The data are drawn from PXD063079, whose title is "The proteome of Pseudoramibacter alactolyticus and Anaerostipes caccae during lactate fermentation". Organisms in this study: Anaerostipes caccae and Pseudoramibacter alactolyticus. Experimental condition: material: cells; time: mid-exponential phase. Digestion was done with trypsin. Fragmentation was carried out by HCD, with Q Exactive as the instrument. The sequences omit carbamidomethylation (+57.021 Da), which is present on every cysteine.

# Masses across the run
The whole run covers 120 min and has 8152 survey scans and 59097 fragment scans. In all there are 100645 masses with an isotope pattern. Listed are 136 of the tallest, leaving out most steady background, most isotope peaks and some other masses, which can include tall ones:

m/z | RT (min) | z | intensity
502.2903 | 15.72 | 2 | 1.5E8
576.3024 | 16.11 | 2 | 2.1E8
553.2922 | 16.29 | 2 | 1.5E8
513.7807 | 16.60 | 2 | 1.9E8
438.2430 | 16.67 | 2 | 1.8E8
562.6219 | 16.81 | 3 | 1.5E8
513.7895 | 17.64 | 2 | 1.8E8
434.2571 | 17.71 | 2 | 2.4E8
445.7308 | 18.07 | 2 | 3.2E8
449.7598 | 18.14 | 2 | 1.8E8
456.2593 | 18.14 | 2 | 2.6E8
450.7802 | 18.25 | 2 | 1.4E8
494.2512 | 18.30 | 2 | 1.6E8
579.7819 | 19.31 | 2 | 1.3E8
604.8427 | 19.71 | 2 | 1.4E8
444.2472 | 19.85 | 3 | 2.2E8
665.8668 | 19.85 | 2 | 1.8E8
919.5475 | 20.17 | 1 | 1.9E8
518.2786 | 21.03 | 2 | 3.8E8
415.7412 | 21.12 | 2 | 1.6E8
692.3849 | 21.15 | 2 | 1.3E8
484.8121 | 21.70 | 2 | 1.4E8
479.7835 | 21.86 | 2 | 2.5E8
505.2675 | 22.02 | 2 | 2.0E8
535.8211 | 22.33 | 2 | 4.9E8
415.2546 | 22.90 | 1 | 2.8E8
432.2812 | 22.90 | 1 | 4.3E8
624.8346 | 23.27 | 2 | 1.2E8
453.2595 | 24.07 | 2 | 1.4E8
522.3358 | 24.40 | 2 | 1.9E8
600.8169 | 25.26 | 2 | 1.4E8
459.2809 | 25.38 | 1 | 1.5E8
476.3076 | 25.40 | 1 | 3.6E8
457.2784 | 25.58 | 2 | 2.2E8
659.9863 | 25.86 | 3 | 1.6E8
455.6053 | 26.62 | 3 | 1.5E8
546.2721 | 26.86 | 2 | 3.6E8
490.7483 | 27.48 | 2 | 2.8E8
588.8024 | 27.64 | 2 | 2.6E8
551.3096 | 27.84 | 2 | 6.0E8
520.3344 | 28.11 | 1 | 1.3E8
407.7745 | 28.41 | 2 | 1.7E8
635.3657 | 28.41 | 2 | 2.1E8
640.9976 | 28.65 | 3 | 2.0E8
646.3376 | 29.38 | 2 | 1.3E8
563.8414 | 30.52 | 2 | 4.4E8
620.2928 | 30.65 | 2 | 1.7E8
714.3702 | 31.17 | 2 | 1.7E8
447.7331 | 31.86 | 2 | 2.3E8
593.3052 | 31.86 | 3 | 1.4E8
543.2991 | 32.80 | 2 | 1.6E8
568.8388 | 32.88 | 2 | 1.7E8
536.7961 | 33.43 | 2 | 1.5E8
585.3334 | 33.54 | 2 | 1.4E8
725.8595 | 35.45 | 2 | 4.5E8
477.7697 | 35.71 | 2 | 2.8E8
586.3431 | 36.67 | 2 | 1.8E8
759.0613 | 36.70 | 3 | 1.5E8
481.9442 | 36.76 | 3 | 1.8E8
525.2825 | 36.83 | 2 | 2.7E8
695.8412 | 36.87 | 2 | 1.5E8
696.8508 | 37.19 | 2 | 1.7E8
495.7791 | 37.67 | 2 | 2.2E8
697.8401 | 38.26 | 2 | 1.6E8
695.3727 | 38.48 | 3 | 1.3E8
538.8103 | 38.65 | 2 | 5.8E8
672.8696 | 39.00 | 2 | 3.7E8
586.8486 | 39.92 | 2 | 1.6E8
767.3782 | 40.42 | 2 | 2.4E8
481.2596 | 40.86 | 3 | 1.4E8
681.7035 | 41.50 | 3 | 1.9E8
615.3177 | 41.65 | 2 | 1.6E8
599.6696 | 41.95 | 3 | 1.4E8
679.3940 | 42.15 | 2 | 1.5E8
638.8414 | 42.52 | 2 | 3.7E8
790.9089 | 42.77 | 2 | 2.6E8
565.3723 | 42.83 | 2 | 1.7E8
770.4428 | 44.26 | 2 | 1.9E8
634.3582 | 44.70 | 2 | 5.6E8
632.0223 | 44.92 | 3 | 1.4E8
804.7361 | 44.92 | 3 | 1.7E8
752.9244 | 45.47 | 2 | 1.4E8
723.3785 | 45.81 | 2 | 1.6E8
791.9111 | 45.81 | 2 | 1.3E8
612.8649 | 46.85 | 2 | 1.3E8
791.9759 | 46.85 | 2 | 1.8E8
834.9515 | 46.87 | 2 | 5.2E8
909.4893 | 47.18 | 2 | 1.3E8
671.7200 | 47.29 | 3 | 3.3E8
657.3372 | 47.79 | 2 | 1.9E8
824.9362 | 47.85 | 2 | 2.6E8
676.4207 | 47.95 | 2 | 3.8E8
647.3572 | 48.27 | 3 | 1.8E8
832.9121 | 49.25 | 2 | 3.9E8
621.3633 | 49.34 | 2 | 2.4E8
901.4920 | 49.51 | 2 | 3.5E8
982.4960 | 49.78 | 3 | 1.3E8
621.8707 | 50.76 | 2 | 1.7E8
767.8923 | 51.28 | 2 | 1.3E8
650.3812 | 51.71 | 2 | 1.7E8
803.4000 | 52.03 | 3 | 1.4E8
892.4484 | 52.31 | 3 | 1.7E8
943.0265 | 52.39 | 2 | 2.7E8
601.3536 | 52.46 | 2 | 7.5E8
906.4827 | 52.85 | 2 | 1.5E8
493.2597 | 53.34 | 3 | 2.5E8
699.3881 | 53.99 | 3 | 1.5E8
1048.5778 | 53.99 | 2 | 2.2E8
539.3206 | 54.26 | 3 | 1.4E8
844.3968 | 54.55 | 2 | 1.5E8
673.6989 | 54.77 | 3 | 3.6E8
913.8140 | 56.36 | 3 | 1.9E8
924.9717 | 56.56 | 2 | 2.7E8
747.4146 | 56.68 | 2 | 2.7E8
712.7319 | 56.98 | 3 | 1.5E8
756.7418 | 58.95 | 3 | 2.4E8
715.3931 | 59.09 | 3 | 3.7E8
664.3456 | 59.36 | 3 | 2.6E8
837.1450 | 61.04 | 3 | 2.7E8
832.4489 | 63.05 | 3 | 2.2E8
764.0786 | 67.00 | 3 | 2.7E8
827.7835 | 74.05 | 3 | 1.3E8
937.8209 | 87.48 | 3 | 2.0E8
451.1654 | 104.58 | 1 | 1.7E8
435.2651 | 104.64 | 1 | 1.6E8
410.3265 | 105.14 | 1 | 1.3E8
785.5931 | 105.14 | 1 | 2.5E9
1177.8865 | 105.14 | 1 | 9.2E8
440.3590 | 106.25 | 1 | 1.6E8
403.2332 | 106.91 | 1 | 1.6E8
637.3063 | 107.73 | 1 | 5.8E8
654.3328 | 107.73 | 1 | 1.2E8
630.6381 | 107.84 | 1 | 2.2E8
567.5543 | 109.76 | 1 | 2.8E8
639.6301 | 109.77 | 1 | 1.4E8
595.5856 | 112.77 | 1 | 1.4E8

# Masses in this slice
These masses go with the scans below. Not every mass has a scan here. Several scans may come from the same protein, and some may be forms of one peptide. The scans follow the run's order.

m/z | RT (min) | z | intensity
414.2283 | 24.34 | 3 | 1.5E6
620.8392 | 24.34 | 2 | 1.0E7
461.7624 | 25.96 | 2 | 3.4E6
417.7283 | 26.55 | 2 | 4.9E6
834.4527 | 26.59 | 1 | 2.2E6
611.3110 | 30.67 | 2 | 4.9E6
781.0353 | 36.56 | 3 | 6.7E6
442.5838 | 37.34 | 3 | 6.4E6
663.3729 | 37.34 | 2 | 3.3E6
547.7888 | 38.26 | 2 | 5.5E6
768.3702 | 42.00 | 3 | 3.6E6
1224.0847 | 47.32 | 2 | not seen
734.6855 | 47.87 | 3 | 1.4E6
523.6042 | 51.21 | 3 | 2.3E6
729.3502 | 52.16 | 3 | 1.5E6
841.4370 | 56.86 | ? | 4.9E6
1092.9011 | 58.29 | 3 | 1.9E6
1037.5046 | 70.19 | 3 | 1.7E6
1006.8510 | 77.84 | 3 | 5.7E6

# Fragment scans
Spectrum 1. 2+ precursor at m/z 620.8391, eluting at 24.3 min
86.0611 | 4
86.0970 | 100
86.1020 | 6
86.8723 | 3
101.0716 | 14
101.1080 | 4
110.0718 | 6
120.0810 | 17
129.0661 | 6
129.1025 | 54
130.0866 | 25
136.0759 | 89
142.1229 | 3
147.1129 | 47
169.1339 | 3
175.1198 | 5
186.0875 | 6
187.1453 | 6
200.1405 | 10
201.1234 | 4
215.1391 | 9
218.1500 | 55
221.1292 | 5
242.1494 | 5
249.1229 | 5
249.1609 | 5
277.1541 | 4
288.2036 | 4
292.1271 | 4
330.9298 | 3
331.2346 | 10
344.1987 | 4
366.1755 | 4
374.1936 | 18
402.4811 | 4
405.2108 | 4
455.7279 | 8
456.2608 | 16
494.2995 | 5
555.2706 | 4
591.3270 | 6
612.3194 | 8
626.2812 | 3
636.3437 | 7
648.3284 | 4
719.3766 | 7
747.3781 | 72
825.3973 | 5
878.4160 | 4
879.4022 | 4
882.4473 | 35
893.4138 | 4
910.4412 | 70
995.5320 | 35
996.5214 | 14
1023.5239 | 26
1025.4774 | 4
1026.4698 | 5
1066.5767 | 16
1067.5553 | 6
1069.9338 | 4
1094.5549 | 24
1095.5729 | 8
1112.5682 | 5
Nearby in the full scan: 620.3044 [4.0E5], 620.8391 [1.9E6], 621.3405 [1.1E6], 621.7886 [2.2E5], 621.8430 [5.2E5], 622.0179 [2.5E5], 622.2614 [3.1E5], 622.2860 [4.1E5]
Peak identities: 86.0970 immonium L/I | 101.0716 immonium Q | 101.1080 immonium K | 129.1025 y1-H2O+ | 130.0866 y1-NH3+ | 136.0759 immonium Y | 147.1129 y1+ | 200.1405 y2-H2O+ | 201.1234 y2-NH3+ | 218.1500 y2+ | 249.1609 LY-CO internal | 277.1541 LY internal | 292.1271 YQ internal | 331.2346 y3+ | 374.1936 b6++ | 405.2108 LYQ internal | 455.7279 b7++ | 456.2608 b4+ | 494.2995 y4+ | 612.3194 p-NH3++ | 747.3781 b6+ | 882.4473 a7+ | 893.4138 b7-NH3+ | 910.4412 b7+ | 995.5320 a8+ | 1023.5239 b8+ | 1094.5549 b9+
Top candidate: RGELYQYIAK (almost certain, 99%)
From: Alpha amylase, catalytic domain protein (ANACAC_00945, B0MC02, Anaerostipes caccae)

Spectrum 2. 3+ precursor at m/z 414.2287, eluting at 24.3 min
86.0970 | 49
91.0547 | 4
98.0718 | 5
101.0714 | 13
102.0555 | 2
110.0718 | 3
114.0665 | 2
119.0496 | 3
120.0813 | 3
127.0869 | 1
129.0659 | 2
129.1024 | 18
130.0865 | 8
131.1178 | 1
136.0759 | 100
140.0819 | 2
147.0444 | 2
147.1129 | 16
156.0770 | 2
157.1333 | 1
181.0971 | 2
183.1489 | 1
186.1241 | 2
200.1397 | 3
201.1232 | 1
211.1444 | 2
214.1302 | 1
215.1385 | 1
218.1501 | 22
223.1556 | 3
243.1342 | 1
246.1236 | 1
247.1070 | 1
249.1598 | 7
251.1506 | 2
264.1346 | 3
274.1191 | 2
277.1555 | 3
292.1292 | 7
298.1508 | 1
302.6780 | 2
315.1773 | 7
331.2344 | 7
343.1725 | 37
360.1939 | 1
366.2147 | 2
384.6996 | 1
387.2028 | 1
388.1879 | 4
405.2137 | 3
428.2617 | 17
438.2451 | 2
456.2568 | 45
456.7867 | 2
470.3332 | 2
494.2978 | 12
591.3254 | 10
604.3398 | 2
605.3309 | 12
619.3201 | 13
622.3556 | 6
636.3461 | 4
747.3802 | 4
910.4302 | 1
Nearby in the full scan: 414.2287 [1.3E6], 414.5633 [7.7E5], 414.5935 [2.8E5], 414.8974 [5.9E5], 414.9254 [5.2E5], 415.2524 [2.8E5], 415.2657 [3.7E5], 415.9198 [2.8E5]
The same neutral mass as scan 1, in a different charge state and at about the same time. The peaks in common include scan 1's b4+, b6+, y1+, y2+, y3+ and y4+.
Peak identities: 86.0970 immonium L/I | 101.0714 immonium Q | 102.0555 immonium E | 129.1024 y1-H2O+ | 130.0865 y1-NH3+ | 136.0759 immonium Y | 147.1129 y1+ | 200.1397 y2-H2O+ | 201.1232 y2-NH3+ | 214.1302 b2+ | 215.1385 EL-CO internal | 218.1501 y2+ | 243.1342 EL internal | 249.1598 LY-CO internal | 264.1346 YQ-CO internal | 277.1555 LY internal | 292.1292 YQ internal | 315.1773 a3+ | 331.2344 y3+ | 343.1725 b3+ | 384.6996 y6-NH3++ | 405.2137 LYQ internal | 428.2617 a4+ | 438.2451 b4-H2O+ | 456.2568 b4+ | 494.2978 y4+ | 591.3254 a5+ | 605.3309 y5-NH3+ | 619.3201 b5+ | 622.3556 y5+ | 747.3802 b6+
Top candidate: RGELYQYIAK (almost certain, 99%)
From: Alpha amylase, catalytic domain protein (ANACAC_00945, B0MC02, Anaerostipes caccae)

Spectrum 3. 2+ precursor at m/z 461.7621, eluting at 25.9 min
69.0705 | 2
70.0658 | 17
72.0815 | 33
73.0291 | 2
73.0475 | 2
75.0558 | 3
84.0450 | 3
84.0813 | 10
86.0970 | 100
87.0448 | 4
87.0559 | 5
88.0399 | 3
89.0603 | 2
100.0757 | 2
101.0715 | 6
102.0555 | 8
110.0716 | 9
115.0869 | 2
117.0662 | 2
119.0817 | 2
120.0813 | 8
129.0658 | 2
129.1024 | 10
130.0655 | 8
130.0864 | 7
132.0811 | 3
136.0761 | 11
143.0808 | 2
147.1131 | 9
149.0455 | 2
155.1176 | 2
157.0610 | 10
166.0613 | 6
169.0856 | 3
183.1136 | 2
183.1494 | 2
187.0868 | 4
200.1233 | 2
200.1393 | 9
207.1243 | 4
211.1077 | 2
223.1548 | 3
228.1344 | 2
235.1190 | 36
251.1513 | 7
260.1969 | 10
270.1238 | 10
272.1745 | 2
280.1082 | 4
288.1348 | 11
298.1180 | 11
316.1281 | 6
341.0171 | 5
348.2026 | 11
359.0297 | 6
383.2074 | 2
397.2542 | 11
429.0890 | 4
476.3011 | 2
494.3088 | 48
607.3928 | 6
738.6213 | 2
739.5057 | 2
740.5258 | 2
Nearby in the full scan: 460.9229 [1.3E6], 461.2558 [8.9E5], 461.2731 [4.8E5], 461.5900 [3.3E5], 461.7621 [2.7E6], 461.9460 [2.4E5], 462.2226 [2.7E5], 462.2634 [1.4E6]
Peak identities: 70.0658 immonium P | 84.0450 immonium E-H2O | 84.0813 immonium K-NH3 | 86.0970 immonium L/I | 102.0555 a1+ | 110.0716 immonium H | 129.1024 y1-H2O+ | 130.0864 y1-NH3+ | 147.1131 y1+ | 207.1243 PH-CO internal | 223.1548 HI-CO internal | 235.1190 PH internal | 251.1513 HI internal | 260.1969 y2+ | 288.1348 a2+ | 298.1180 b2-H2O+ | 316.1281 b2+ | 348.2026 IPH internal | 397.2542 y3+ | 476.3011 y4-H2O+ | 494.3088 y4+ | 607.3928 y5+
Top candidate: EWIPHIK (almost certain, 99%)
From: Alpha amylase, catalytic domain protein (ANACAC_00945, B0MC02, Anaerostipes caccae)

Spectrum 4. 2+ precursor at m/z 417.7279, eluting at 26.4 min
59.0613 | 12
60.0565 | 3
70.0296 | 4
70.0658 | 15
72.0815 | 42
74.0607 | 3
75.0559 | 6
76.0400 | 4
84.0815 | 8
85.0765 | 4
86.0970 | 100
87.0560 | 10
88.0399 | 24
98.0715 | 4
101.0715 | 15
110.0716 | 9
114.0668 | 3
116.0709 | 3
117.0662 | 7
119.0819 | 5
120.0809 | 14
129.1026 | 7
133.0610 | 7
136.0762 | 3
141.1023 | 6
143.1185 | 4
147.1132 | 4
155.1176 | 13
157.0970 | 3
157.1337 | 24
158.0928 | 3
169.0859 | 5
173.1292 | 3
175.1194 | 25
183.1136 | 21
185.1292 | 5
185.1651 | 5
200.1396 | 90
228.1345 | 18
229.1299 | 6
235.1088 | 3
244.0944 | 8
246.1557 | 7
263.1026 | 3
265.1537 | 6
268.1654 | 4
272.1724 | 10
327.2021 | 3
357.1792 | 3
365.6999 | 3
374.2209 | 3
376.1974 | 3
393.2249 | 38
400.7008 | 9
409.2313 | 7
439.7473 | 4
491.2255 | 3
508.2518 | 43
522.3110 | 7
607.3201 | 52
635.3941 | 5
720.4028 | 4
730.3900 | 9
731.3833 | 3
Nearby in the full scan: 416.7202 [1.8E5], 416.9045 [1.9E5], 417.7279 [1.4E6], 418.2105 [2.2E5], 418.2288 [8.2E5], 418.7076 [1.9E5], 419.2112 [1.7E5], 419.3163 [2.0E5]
Peak identities: 72.0815 immonium V | 86.0970 immonium L/I | 87.0560 a1+ | 88.0399 immonium D | 120.0809 immonium F | 158.0928 y1-NH3+ | 175.1194 y1+ | 200.1396 a2+ | 228.1345 b2+ | 229.1299 y2-NH3+ | 235.1088 DF-CO internal | 246.1557 y2+ | 263.1026 DF internal | 327.2021 b3+ | 376.1974 y3-NH3+ | 393.2249 y3+ | 491.2255 y4-NH3+ | 508.2518 y4+ | 607.3201 y5+ | 720.4028 y6+
Top candidate: NLVDFAR (almost certain, 99%)
From: Alpha amylase, catalytic domain protein (ANACAC_00945, B0MC02, Anaerostipes caccae)

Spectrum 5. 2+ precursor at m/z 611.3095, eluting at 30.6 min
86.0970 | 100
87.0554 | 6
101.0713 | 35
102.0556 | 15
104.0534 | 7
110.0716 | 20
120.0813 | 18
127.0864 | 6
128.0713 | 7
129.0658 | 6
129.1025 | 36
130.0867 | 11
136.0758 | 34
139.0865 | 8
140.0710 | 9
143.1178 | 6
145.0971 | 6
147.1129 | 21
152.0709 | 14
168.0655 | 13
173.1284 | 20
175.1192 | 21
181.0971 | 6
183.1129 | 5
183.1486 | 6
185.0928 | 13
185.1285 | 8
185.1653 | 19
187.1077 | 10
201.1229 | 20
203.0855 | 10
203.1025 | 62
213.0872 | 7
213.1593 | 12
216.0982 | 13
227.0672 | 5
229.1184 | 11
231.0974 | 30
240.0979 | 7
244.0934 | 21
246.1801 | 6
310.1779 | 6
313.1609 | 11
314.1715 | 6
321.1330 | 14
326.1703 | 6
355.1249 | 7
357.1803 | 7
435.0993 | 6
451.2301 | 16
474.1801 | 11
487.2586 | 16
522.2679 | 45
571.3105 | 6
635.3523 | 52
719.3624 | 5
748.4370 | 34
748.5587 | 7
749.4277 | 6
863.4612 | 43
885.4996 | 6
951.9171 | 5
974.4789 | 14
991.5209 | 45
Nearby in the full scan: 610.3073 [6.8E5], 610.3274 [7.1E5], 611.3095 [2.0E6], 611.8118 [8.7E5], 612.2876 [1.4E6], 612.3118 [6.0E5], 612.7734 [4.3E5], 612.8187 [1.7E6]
Peak identities: 86.0970 immonium L/I | 101.0713 immonium Q | 102.0556 immonium E | 120.0813 immonium F | 175.1192 y1+ | 185.1285 IA internal | 201.1229 DI-CO internal | 203.1025 a2+ | 213.0872 b2-H2O+ | 216.0982 QD-CO internal | 229.1184 DI internal | 231.0974 b2+ | 244.0934 QD internal | 451.2301 y3+ | 474.1801 b4+ | 487.2586 y8-H2O++ | 522.2679 y4+ | 635.3523 y5+ | 748.4370 y6+ | 863.4612 y7+ | 991.5209 y8+
Top candidate: TEQDIIAFER (almost certain, 99%)
From: Alpha amylase, catalytic domain protein (ANACAC_00945, B0MC02, Anaerostipes caccae)

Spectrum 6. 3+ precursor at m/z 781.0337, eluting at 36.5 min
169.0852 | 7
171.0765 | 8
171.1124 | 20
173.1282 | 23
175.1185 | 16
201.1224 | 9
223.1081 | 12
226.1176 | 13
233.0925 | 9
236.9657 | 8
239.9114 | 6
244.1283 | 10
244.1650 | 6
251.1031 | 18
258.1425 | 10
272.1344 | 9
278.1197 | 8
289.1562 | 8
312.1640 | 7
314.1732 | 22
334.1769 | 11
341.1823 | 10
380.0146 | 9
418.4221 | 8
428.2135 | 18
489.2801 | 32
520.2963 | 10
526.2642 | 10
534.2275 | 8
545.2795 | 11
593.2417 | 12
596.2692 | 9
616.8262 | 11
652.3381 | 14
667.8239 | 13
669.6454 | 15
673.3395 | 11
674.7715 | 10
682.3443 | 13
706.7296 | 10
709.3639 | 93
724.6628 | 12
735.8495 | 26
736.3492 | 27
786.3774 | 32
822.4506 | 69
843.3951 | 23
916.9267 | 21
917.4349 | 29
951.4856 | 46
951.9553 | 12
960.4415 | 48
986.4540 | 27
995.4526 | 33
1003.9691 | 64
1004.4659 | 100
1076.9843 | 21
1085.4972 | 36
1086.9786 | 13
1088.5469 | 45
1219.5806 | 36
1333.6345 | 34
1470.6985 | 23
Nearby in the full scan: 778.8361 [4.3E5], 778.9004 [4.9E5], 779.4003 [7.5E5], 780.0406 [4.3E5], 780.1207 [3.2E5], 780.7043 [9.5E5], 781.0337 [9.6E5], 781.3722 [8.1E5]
Peak identities: 171.1124 b2+ | 173.1282 SL-CO internal | 175.1185 y1+ | 201.1224 SL internal | 223.1081 YS-CO internal | 233.0925 YS-H2O internal | 251.1031 YS internal | 272.1344 y2-NH3+ | 289.1562 y2+ | 334.1769 b3+ | 489.2801 y4+ | 652.3381 y5+ | 669.6454 y17+++ | 709.3639 y6+ | 735.8495 y12++ | 736.3492 y12++ 13C | 786.3774 y13++ | 822.4506 y7+ | 843.3951 y14++ | 916.9267 y15++ | 917.4349 y15++ 13C | 951.4856 y8+ | 960.4415 y16++ | 995.4526 y17-NH3++ | 1003.9691 y17++ | 1004.4659 y17++ 13C | 1076.9843 y18-NH3++ | 1085.4972 y18++ | 1088.5469 y9+ | 1219.5806 y10+ | 1333.6345 y11+ | 1470.6985 y12+
Top candidate: GLYSSFNTHNMHEIGYSLNR with an M+1 precursor (almost certain, 99%)
From: Alpha amylase, catalytic domain protein (ANACAC_00945, B0MC02, Anaerostipes caccae)

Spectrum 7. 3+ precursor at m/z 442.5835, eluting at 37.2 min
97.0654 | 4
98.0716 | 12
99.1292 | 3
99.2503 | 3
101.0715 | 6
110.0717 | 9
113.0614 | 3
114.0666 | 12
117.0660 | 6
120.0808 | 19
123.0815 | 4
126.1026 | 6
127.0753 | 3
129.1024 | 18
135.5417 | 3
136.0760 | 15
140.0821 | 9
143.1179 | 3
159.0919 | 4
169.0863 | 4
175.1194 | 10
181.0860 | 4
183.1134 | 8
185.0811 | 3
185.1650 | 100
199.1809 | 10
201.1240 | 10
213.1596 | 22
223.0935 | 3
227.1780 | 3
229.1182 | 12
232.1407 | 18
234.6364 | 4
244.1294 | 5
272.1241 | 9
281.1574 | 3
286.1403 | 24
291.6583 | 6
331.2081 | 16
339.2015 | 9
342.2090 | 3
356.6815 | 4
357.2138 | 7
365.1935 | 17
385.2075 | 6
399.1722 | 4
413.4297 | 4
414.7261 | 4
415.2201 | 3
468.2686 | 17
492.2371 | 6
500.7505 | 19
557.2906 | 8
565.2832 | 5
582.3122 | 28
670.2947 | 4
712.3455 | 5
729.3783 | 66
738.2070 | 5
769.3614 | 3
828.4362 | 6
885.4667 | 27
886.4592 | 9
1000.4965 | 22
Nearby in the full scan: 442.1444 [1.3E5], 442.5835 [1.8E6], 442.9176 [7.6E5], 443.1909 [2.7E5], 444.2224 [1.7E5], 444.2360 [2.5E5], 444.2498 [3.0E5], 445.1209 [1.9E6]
Peak identities: 110.0717 immonium H | 120.0808 immonium F | 175.1194 y1+ | 185.1650 a2+ | 201.1240 LD-CO internal | 213.1596 b2+ | 229.1182 LD internal | 232.1407 y2+ | 234.6364 y4++ | 272.1241 DGV internal | 286.1403 LDG internal | 291.6583 y5++ | 331.2081 y3+ | 356.6815 y6-NH3++ | 365.1935 y6++ | 385.2075 LDGV internal | 414.7261 y7++ | 468.2686 y4+ | 492.2371 y9-NH3++ | 500.7505 y9++ | 557.2906 y10++ | 565.2832 y5-NH3+ | 582.3122 y5+ | 712.3455 y6-NH3+ | 729.3783 y6+ | 828.4362 y7+ | 885.4667 y8+ | 1000.4965 y9+
Top candidate: VILDGVFNHVGR (almost certain, 99%)
From: Alpha amylase, catalytic domain protein (ANACAC_00945, B0MC02, Anaerostipes caccae)

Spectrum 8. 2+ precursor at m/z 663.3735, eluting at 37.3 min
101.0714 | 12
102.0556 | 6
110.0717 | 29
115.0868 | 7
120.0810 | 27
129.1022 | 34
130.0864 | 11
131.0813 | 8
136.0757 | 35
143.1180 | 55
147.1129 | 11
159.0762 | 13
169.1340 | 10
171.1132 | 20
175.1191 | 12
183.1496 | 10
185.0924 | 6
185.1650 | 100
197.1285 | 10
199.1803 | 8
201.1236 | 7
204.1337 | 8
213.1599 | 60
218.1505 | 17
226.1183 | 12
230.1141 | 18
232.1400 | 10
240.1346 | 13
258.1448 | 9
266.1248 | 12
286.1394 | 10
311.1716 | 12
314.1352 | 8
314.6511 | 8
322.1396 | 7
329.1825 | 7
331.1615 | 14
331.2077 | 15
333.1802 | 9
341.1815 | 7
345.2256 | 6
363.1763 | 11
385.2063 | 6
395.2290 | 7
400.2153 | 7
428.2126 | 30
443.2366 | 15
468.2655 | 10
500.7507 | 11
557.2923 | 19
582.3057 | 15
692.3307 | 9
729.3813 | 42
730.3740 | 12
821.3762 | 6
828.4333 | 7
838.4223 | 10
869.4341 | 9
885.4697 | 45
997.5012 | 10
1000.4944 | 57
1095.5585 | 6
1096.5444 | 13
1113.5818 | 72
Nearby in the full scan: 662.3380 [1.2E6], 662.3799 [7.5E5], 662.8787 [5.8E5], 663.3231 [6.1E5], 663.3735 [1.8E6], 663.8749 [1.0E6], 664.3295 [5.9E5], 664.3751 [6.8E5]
Same neutral mass as scan 7, at another charge and at about the same time. Shared peaks include that scan's y4+, y5+, y6+, y7+, y8+, y9+, y9++ and y10++.
Peak identities: 110.0717 immonium H | 120.0810 immonium F | 175.1191 y1+ | 185.1650 a2+ | 213.1599 b2+ | 232.1400 y2+ | 286.1394 LDG internal | 331.2077 y3+ | 385.2063 LDGV internal | 443.2366 y8++ | 468.2655 y4+ | 500.7507 y9++ | 557.2923 y10++ | 582.3057 y5+ | 729.3813 y6+ | 828.4333 y7+ | 885.4697 y8+ | 1000.4944 y9+ | 1095.5585 y10-H2O+ | 1096.5444 y10-NH3+ | 1113.5818 y10+
Top candidate: VILDGVFNHVGR (almost certain, 99%)
From: Alpha amylase, catalytic domain protein (ANACAC_00945, B0MC02, Anaerostipes caccae)

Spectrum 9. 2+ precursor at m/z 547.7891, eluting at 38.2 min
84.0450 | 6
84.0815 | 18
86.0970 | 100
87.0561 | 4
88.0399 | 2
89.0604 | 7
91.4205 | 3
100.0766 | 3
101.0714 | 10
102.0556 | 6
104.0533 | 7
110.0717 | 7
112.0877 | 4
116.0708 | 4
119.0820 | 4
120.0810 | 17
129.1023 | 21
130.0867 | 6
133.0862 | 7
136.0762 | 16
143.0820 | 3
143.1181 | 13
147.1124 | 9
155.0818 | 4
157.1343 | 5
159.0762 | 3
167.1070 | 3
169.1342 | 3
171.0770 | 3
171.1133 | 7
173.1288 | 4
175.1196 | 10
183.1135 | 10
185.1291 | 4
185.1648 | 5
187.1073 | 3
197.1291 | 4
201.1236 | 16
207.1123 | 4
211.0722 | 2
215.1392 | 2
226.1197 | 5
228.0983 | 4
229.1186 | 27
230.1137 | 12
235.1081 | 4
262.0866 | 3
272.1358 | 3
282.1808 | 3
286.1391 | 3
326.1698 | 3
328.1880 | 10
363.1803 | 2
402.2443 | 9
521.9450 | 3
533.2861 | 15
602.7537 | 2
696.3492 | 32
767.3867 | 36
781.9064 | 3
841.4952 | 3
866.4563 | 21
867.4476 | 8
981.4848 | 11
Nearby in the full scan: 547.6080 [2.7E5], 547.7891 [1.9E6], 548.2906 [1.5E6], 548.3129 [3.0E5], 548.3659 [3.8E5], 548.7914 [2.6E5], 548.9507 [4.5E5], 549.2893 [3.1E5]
Peak identities: 86.0970 immonium L/I | 87.0561 immonium N | 88.0399 immonium D | 104.0533 immonium M | 112.0877 immonium R-NH3 | 136.0762 immonium Y | 143.1181 VA-CO internal | 171.1133 VA internal | 175.1196 y1+ | 201.1236 a2+ | 207.1123 AY-CO internal | 229.1186 b2+ | 235.1081 AY internal | 272.1358 y2-NH3+ | 286.1391 DVA internal | 328.1880 b3+ | 402.2443 y3+ | 533.2861 y4+ | 696.3492 y5+ | 767.3867 y6+ | 866.4563 y7+ | 981.4848 y8+
Top candidate: LDVAYMLNR (almost certain, 99%)
From: Alpha amylase, catalytic domain protein (ANACAC_00945, B0MC02, Anaerostipes caccae)

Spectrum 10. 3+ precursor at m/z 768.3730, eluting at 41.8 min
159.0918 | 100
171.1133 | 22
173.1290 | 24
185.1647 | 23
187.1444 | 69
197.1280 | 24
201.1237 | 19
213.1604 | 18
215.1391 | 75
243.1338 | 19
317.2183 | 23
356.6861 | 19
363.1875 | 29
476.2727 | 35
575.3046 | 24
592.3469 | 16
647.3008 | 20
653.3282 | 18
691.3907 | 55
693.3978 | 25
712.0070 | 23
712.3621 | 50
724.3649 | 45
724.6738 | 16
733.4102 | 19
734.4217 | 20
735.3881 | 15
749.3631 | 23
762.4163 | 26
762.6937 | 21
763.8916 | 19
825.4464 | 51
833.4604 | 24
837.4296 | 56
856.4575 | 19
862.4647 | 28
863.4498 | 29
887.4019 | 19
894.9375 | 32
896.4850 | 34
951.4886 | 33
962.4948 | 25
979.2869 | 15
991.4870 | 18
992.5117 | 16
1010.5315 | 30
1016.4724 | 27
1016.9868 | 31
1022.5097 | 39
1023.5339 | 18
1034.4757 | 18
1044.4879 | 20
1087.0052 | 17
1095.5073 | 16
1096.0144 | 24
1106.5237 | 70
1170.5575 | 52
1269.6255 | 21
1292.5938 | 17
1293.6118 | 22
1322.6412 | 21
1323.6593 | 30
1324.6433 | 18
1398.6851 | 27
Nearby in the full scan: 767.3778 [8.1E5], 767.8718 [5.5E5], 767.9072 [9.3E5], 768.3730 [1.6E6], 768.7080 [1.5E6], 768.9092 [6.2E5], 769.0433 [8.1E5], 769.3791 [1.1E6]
Peak identities: 171.1133 b2+ | 317.2183 y3+ | 356.6861 y6++ | 575.3046 y5+ | 647.3008 b11++ | 712.3621 y6+ | 762.6937 p-NH3+++ | 763.8916 y13++ | 825.4464 y7+ | 837.4296 y14++ | 894.9375 y15++ | 896.4850 y8+ | 992.5117 y9-H2O+ | 1010.5315 y9+ | 1016.4724 y17++ | 1034.4757 b9+ | 1087.0052 y19-NH3++ | 1095.5073 y19++ | 1096.0144 y19++ 13C | 1170.5575 y10+ | 1269.6255 y11+ | 1398.6851 y12+
Top candidate: LGTNEDFKEVCNALHEEGIK (almost certain, 99%)
From: Alpha amylase, catalytic domain protein (ANACAC_00945, B0MC02, Anaerostipes caccae)

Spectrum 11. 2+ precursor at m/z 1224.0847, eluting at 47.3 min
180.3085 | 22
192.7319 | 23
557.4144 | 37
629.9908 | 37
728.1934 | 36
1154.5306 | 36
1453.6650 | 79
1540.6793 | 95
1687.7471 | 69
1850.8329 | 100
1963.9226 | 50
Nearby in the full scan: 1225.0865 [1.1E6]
Peak identities: 1453.6650 y13+ | 1540.6793 y14+ | 1687.7471 y15+ | 1850.8329 y16+ | 1963.9226 y17+
Top candidate: GLGANAIYFSPVFESSSHGYDTK (about even, 60%) or other (about even, 40%)
From: Alpha amylase, catalytic domain protein (ANACAC_00945, B0MC02, Anaerostipes caccae), if the peptide is right

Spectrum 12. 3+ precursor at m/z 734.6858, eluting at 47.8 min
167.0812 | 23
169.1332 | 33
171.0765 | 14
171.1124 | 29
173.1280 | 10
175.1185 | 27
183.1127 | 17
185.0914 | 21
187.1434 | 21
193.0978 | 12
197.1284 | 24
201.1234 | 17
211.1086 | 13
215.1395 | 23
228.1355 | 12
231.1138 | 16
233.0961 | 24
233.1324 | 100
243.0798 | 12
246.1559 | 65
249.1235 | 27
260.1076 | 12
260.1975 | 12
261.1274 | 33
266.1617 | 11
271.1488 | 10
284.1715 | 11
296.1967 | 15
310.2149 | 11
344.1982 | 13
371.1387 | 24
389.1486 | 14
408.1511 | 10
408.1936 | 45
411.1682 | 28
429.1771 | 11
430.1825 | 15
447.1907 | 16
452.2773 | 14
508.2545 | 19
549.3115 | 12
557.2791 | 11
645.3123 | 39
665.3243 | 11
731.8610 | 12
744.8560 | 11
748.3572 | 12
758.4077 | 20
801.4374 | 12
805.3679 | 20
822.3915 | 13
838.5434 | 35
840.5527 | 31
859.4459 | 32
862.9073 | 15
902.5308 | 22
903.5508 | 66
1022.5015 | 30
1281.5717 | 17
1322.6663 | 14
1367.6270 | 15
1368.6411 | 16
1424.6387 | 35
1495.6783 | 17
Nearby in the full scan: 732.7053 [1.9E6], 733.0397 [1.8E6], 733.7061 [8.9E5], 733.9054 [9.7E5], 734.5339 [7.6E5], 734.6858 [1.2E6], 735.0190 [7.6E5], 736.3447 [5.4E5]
Peak identities: 175.1185 y1+ | 197.1284 b2-CH4SO+ | 233.1324 a2+ | 246.1559 y2+ | 261.1274 b2+ | 344.1982 b3-CH4SO+ | 408.1936 b3+ | 508.2545 y4+ | 645.3123 y5+ | 748.3572 y13++ | 758.4077 y6+ | 805.3679 y14++ | 859.4459 y7+ | 1022.5015 y8+ | 1367.6270 y11+ | 1368.6411 y11+ 13C | 1424.6387 y12+ | 1495.6783 y13+
Top candidate: M[+15.9949]IFALNAGSEEYTLHFDAR with an M+1 precursor (almost certain, 99%)
From: Alpha amylase, catalytic domain protein (ANACAC_00945, B0MC02, Anaerostipes caccae)

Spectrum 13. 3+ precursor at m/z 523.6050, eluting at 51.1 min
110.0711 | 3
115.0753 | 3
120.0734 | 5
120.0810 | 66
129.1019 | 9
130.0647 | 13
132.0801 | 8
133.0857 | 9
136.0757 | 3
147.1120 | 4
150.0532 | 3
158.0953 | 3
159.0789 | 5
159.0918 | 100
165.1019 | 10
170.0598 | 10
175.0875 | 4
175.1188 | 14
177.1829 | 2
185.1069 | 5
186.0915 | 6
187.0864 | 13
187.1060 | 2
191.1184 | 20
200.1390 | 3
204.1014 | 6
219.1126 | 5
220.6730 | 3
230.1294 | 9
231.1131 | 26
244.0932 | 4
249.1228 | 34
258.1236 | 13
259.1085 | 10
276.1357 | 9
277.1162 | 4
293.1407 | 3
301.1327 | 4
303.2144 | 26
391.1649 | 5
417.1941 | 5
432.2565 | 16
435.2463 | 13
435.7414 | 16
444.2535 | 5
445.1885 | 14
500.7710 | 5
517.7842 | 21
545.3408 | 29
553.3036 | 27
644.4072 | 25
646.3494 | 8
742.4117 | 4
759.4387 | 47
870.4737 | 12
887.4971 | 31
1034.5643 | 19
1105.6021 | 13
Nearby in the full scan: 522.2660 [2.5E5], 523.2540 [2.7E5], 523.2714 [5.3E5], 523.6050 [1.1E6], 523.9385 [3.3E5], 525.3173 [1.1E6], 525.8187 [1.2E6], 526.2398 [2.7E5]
Peak identities: 120.0810 immonium F | 158.0953 y1-NH3+ | 159.0918 immonium W | 175.1188 y1+ | 191.1184 AF-CO internal | 219.1126 AF internal | 230.1294 WA-CO internal | 244.0932 QD internal | 249.1228 a2+ | 258.1236 WA internal | 259.1085 b2-H2O+ | 276.1357 FQ internal | 277.1162 b2+ | 303.2144 y2+ | 391.1649 FQD internal | 432.2565 y3+ | 435.2463 y7-H2O++ | 435.7414 y7-NH3++ | 444.2535 y7++ | 445.1885 b3-H2O+ | 517.7842 y8++ | 545.3408 y4+ | 553.3036 y9++ | 644.4072 y5+ | 646.3494 y10++ | 742.4117 y6-NH3+ | 759.4387 y6+ | 870.4737 y7-NH3+ | 887.4971 y7+ | 1034.5643 y8+ | 1105.6021 y9+
Top candidate: EFWAFQDVLEKR with an M+1 precursor (almost certain, 99%)
From: Alpha amylase, catalytic domain protein (ANACAC_00945, B0MC02, Anaerostipes caccae)

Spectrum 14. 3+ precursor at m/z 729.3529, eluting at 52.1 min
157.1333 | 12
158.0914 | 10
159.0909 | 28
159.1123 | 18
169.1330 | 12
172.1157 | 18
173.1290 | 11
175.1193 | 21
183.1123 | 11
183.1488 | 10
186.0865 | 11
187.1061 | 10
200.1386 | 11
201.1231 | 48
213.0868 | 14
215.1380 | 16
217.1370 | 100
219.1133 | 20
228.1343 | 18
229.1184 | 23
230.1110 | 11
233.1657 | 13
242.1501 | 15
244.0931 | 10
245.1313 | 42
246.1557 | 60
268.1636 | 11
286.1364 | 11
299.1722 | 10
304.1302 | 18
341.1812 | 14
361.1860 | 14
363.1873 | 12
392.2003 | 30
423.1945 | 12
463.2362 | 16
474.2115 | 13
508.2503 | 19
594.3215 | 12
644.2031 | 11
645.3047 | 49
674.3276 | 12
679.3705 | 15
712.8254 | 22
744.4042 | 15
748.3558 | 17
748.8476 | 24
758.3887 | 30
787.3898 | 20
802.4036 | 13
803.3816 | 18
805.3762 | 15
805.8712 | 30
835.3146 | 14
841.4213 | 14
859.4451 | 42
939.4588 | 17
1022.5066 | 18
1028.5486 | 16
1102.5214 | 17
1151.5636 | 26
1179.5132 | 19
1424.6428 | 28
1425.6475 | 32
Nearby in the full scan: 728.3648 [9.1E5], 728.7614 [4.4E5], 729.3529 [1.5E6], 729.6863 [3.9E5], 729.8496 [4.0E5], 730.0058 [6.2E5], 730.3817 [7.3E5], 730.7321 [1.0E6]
Peak identities: 158.0914 y1-NH3+ | 175.1193 y1+ | 186.0865 NA internal | 200.1386 LN-CO internal | 215.1380 TL internal | 217.1370 a2+ | 219.1133 FA internal | 228.1343 LN internal | 245.1313 b2+ | 246.1557 y2+ | 299.1722 ALN internal | 361.1860 y3+ | 392.2003 b3+ | 463.2362 b4+ | 508.2503 y4+ | 645.3047 y5+ | 712.8254 y12++ | 748.3558 y13++ | 758.3887 y6+ | 805.3762 y14++ | 805.8712 y14++ 13C | 841.4213 y7-H2O+ | 859.4451 y7+ | 1022.5066 y8+ | 1151.5636 y9+ | 1424.6428 y12+ | 1425.6475 y12+ 13C
Top candidate: MIFALNAGSEEYTLHFDAR with an M+1 precursor (highly likely, 95%)
From: Alpha amylase, catalytic domain protein (ANACAC_00945, B0MC02, Anaerostipes caccae)

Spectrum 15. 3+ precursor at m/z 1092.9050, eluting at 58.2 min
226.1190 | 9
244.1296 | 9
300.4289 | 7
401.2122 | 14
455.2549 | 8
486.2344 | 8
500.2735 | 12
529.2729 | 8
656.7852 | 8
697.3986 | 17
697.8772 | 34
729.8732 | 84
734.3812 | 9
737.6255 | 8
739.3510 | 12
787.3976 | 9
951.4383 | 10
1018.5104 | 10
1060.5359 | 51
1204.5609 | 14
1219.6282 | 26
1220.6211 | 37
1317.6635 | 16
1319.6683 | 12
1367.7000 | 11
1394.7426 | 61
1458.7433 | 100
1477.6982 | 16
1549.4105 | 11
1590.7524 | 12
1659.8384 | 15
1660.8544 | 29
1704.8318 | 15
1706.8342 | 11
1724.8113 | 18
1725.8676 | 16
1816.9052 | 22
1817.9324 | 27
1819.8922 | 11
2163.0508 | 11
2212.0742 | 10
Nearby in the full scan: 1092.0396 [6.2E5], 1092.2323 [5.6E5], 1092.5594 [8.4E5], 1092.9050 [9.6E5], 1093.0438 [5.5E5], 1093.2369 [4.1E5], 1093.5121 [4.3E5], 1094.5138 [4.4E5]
Peak identities: 401.2122 y3+ | 486.2344 PPYQ internal | 500.2735 b5+ | 529.2729 y4+ | 697.8772 y12-CH4SO++ | 729.8732 y12++ | 739.3510 b15++ | 787.3976 b8+ | 1394.7426 y12-CH4SO+ | 1458.7433 y12+ | 1477.6982 b15+ | 1590.7524 b16+ | 1816.9052 b18+
Top candidate: GTDLLTGEEKDFGGGLLIPPYQAM[+15.9949]IIQPER with an M+2 precursor (about even, 55%) or other (about even, 45%)
From: Alpha amylase, catalytic domain protein (ANACAC_00945, B0MC02, Anaerostipes caccae), if the peptide is right

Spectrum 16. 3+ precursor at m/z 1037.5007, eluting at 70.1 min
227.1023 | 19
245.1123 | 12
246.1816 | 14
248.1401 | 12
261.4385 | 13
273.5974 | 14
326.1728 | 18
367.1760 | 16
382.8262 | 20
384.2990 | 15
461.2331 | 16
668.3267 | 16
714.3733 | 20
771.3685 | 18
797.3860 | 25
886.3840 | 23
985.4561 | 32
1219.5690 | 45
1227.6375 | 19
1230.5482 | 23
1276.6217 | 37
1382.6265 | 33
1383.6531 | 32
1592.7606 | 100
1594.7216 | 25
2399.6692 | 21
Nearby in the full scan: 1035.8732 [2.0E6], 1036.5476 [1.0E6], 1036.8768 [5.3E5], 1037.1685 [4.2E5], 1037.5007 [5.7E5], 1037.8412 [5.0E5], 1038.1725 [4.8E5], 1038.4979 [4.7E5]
Peak identities: 227.1023 PE internal | 248.1401 a2+ | 771.3685 y6+ | 886.3840 y7+ | 985.4561 y8+ | 1219.5690 b10+ | 1276.6217 y21++ | 1382.6265 y11+ | 1592.7606 y13+
Top candidate: QFGPEPWTLYQ[+0.9840]GLPLYSFVDNHDVMR (highly likely, 85%) or QFGPEPWTLYQGLPLYSFVDNHDVMR with an M+1 precursor (less likely, 5%)
Deamidation and a 13C precursor both add about 1 Da.
From: Alpha amylase, catalytic domain protein (ANACAC_00945, B0MC02, Anaerostipes caccae)

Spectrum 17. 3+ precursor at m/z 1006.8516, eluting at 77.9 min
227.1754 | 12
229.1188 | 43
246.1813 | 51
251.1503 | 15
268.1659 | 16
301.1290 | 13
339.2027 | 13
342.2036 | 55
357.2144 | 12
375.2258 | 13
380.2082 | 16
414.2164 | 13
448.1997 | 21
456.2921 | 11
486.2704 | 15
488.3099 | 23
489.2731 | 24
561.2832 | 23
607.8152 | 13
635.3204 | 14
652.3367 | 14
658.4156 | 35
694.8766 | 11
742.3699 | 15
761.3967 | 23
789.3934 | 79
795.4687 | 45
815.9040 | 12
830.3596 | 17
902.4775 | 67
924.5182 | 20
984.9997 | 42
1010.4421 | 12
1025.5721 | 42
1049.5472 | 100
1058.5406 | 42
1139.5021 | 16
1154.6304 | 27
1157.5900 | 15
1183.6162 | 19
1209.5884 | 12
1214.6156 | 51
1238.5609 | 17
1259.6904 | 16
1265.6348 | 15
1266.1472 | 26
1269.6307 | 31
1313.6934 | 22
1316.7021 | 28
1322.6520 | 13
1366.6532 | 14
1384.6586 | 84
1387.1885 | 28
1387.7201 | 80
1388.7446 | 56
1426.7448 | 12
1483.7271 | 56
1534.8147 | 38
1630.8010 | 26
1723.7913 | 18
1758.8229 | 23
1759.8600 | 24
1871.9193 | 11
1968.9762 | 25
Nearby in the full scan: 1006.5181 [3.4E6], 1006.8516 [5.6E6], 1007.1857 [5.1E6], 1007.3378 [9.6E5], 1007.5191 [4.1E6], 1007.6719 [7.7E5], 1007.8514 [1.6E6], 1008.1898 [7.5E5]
Peak identities: 227.1754 LI internal | 229.1188 b2+ | 246.1813 y2+ | 251.1503 HI internal | 268.1659 PLG internal | 301.1290 YH internal | 339.2027 PLGA internal | 342.2036 b3+ | 357.2144 y3-H2O+ | 375.2258 y3+ | 414.2164 YHI internal | 448.1997 FYH internal | 486.2704 PLGAF internal | 488.3099 y4+ | 489.2731 b4+ | 561.2832 IFYH internal | 635.3204 y11++ | 652.3367 b5+ | 658.4156 y6+ | 742.3699 y13++ | 761.3967 a6+ | 789.3934 b6+ | 795.4687 y7+ | 815.9040 y14++ | 902.4775 b7+ | 924.5182 y8+ | 984.9997 y18++ | 1025.5721 y9+ | 1049.5472 b8+ | 1058.5406 y19++ | 1183.6162 y21++ | 1259.6904 b10+ | 1265.6348 b22++ | 1266.1472 b22++ 13C | 1269.6307 y11+ | 1316.7021 b11+ | 1366.6532 y12-H2O+ | 1384.6586 y12+ | 1483.7271 y13+ | 1534.8147 b13+ | 1630.8010 y14+ | 1871.9193 y17+ | 1968.9762 y18+
Top candidate: DLIFYHIFPLGAFVDDETEHGILEVK with an M+1 precursor (almost certain, 99%)
From: Alpha amylase, catalytic domain protein (ANACAC_00945, B0MC02, Anaerostipes caccae)

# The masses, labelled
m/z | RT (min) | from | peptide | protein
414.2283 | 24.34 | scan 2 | RGELYQYIAK | Alpha amylase, catalytic domain protein (B0MC02)
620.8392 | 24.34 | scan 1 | RGELYQYIAK | Alpha amylase, catalytic domain protein (B0MC02)
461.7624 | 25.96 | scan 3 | EWIPHIK | Alpha amylase, catalytic domain protein (B0MC02)
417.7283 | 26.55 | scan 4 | NLVDFAR | Alpha amylase, catalytic domain protein (B0MC02)
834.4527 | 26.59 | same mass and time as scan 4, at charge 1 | NLVDFAR | Alpha amylase, catalytic domain protein (B0MC02)
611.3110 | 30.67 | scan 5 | TEQDIIAFER | Alpha amylase, catalytic domain protein (B0MC02)
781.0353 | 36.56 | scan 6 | GLYSSFNTHNMHEIGYSLNR with an M+1 precursor | Alpha amylase, catalytic domain protein (B0MC02)
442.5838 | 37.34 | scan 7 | VILDGVFNHVGR | Alpha amylase, catalytic domain protein (B0MC02)
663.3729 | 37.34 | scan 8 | VILDGVFNHVGR | Alpha amylase, catalytic domain protein (B0MC02)
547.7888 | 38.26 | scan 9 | LDVAYMLNR | Alpha amylase, catalytic domain protein (B0MC02)
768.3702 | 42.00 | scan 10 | LGTNEDFKEVCNALHEEGIK | Alpha amylase, catalytic domain protein (B0MC02)
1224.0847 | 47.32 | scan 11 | GLGANAIYFSPVFESSSHGYDTK (uncertain) | Alpha amylase, catalytic domain protein (B0MC02), if the peptide is right
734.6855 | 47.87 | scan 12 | M[+15.9949]IFALNAGSEEYTLHFDAR with an M+1 precursor | Alpha amylase, catalytic domain protein (B0MC02)
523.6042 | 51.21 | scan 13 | EFWAFQDVLEKR with an M+1 precursor | Alpha amylase, catalytic domain protein (B0MC02)
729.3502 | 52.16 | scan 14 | MIFALNAGSEEYTLHFDAR with an M+1 precursor | Alpha amylase, catalytic domain protein (B0MC02)
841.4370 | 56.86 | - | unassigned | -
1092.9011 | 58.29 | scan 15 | GTDLLTGEEKDFGGGLLIPPYQAM[+15.9949]IIQPER with an M+2 precursor (uncertain) | Alpha amylase, catalytic domain protein (B0MC02), if the peptide is right
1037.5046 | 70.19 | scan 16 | QFGPEPWTLYQ[+0.9840]GLPLYSFVDNHDVMR | Alpha amylase, catalytic domain protein (B0MC02)
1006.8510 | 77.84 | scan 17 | DLIFYHIFPLGAFVDDETEHGILEVK with an M+1 precursor | Alpha amylase, catalytic domain protein (B0MC02)

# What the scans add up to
- Scans 1, 2, 3, 4, 5, 6, 7, 8, 9, 10, 12, 13, 14, 16 and 17: 12 peptides of Alpha amylase, catalytic domain protein (ANACAC_00945, B0MC02, Anaerostipes caccae). These scans cover residues 8-40, 72-115, 181-189, 194-200, 237-282, 340-349, 370-379 and 386-404 of its 437 residues. Scans 11 and 15 may belong here too.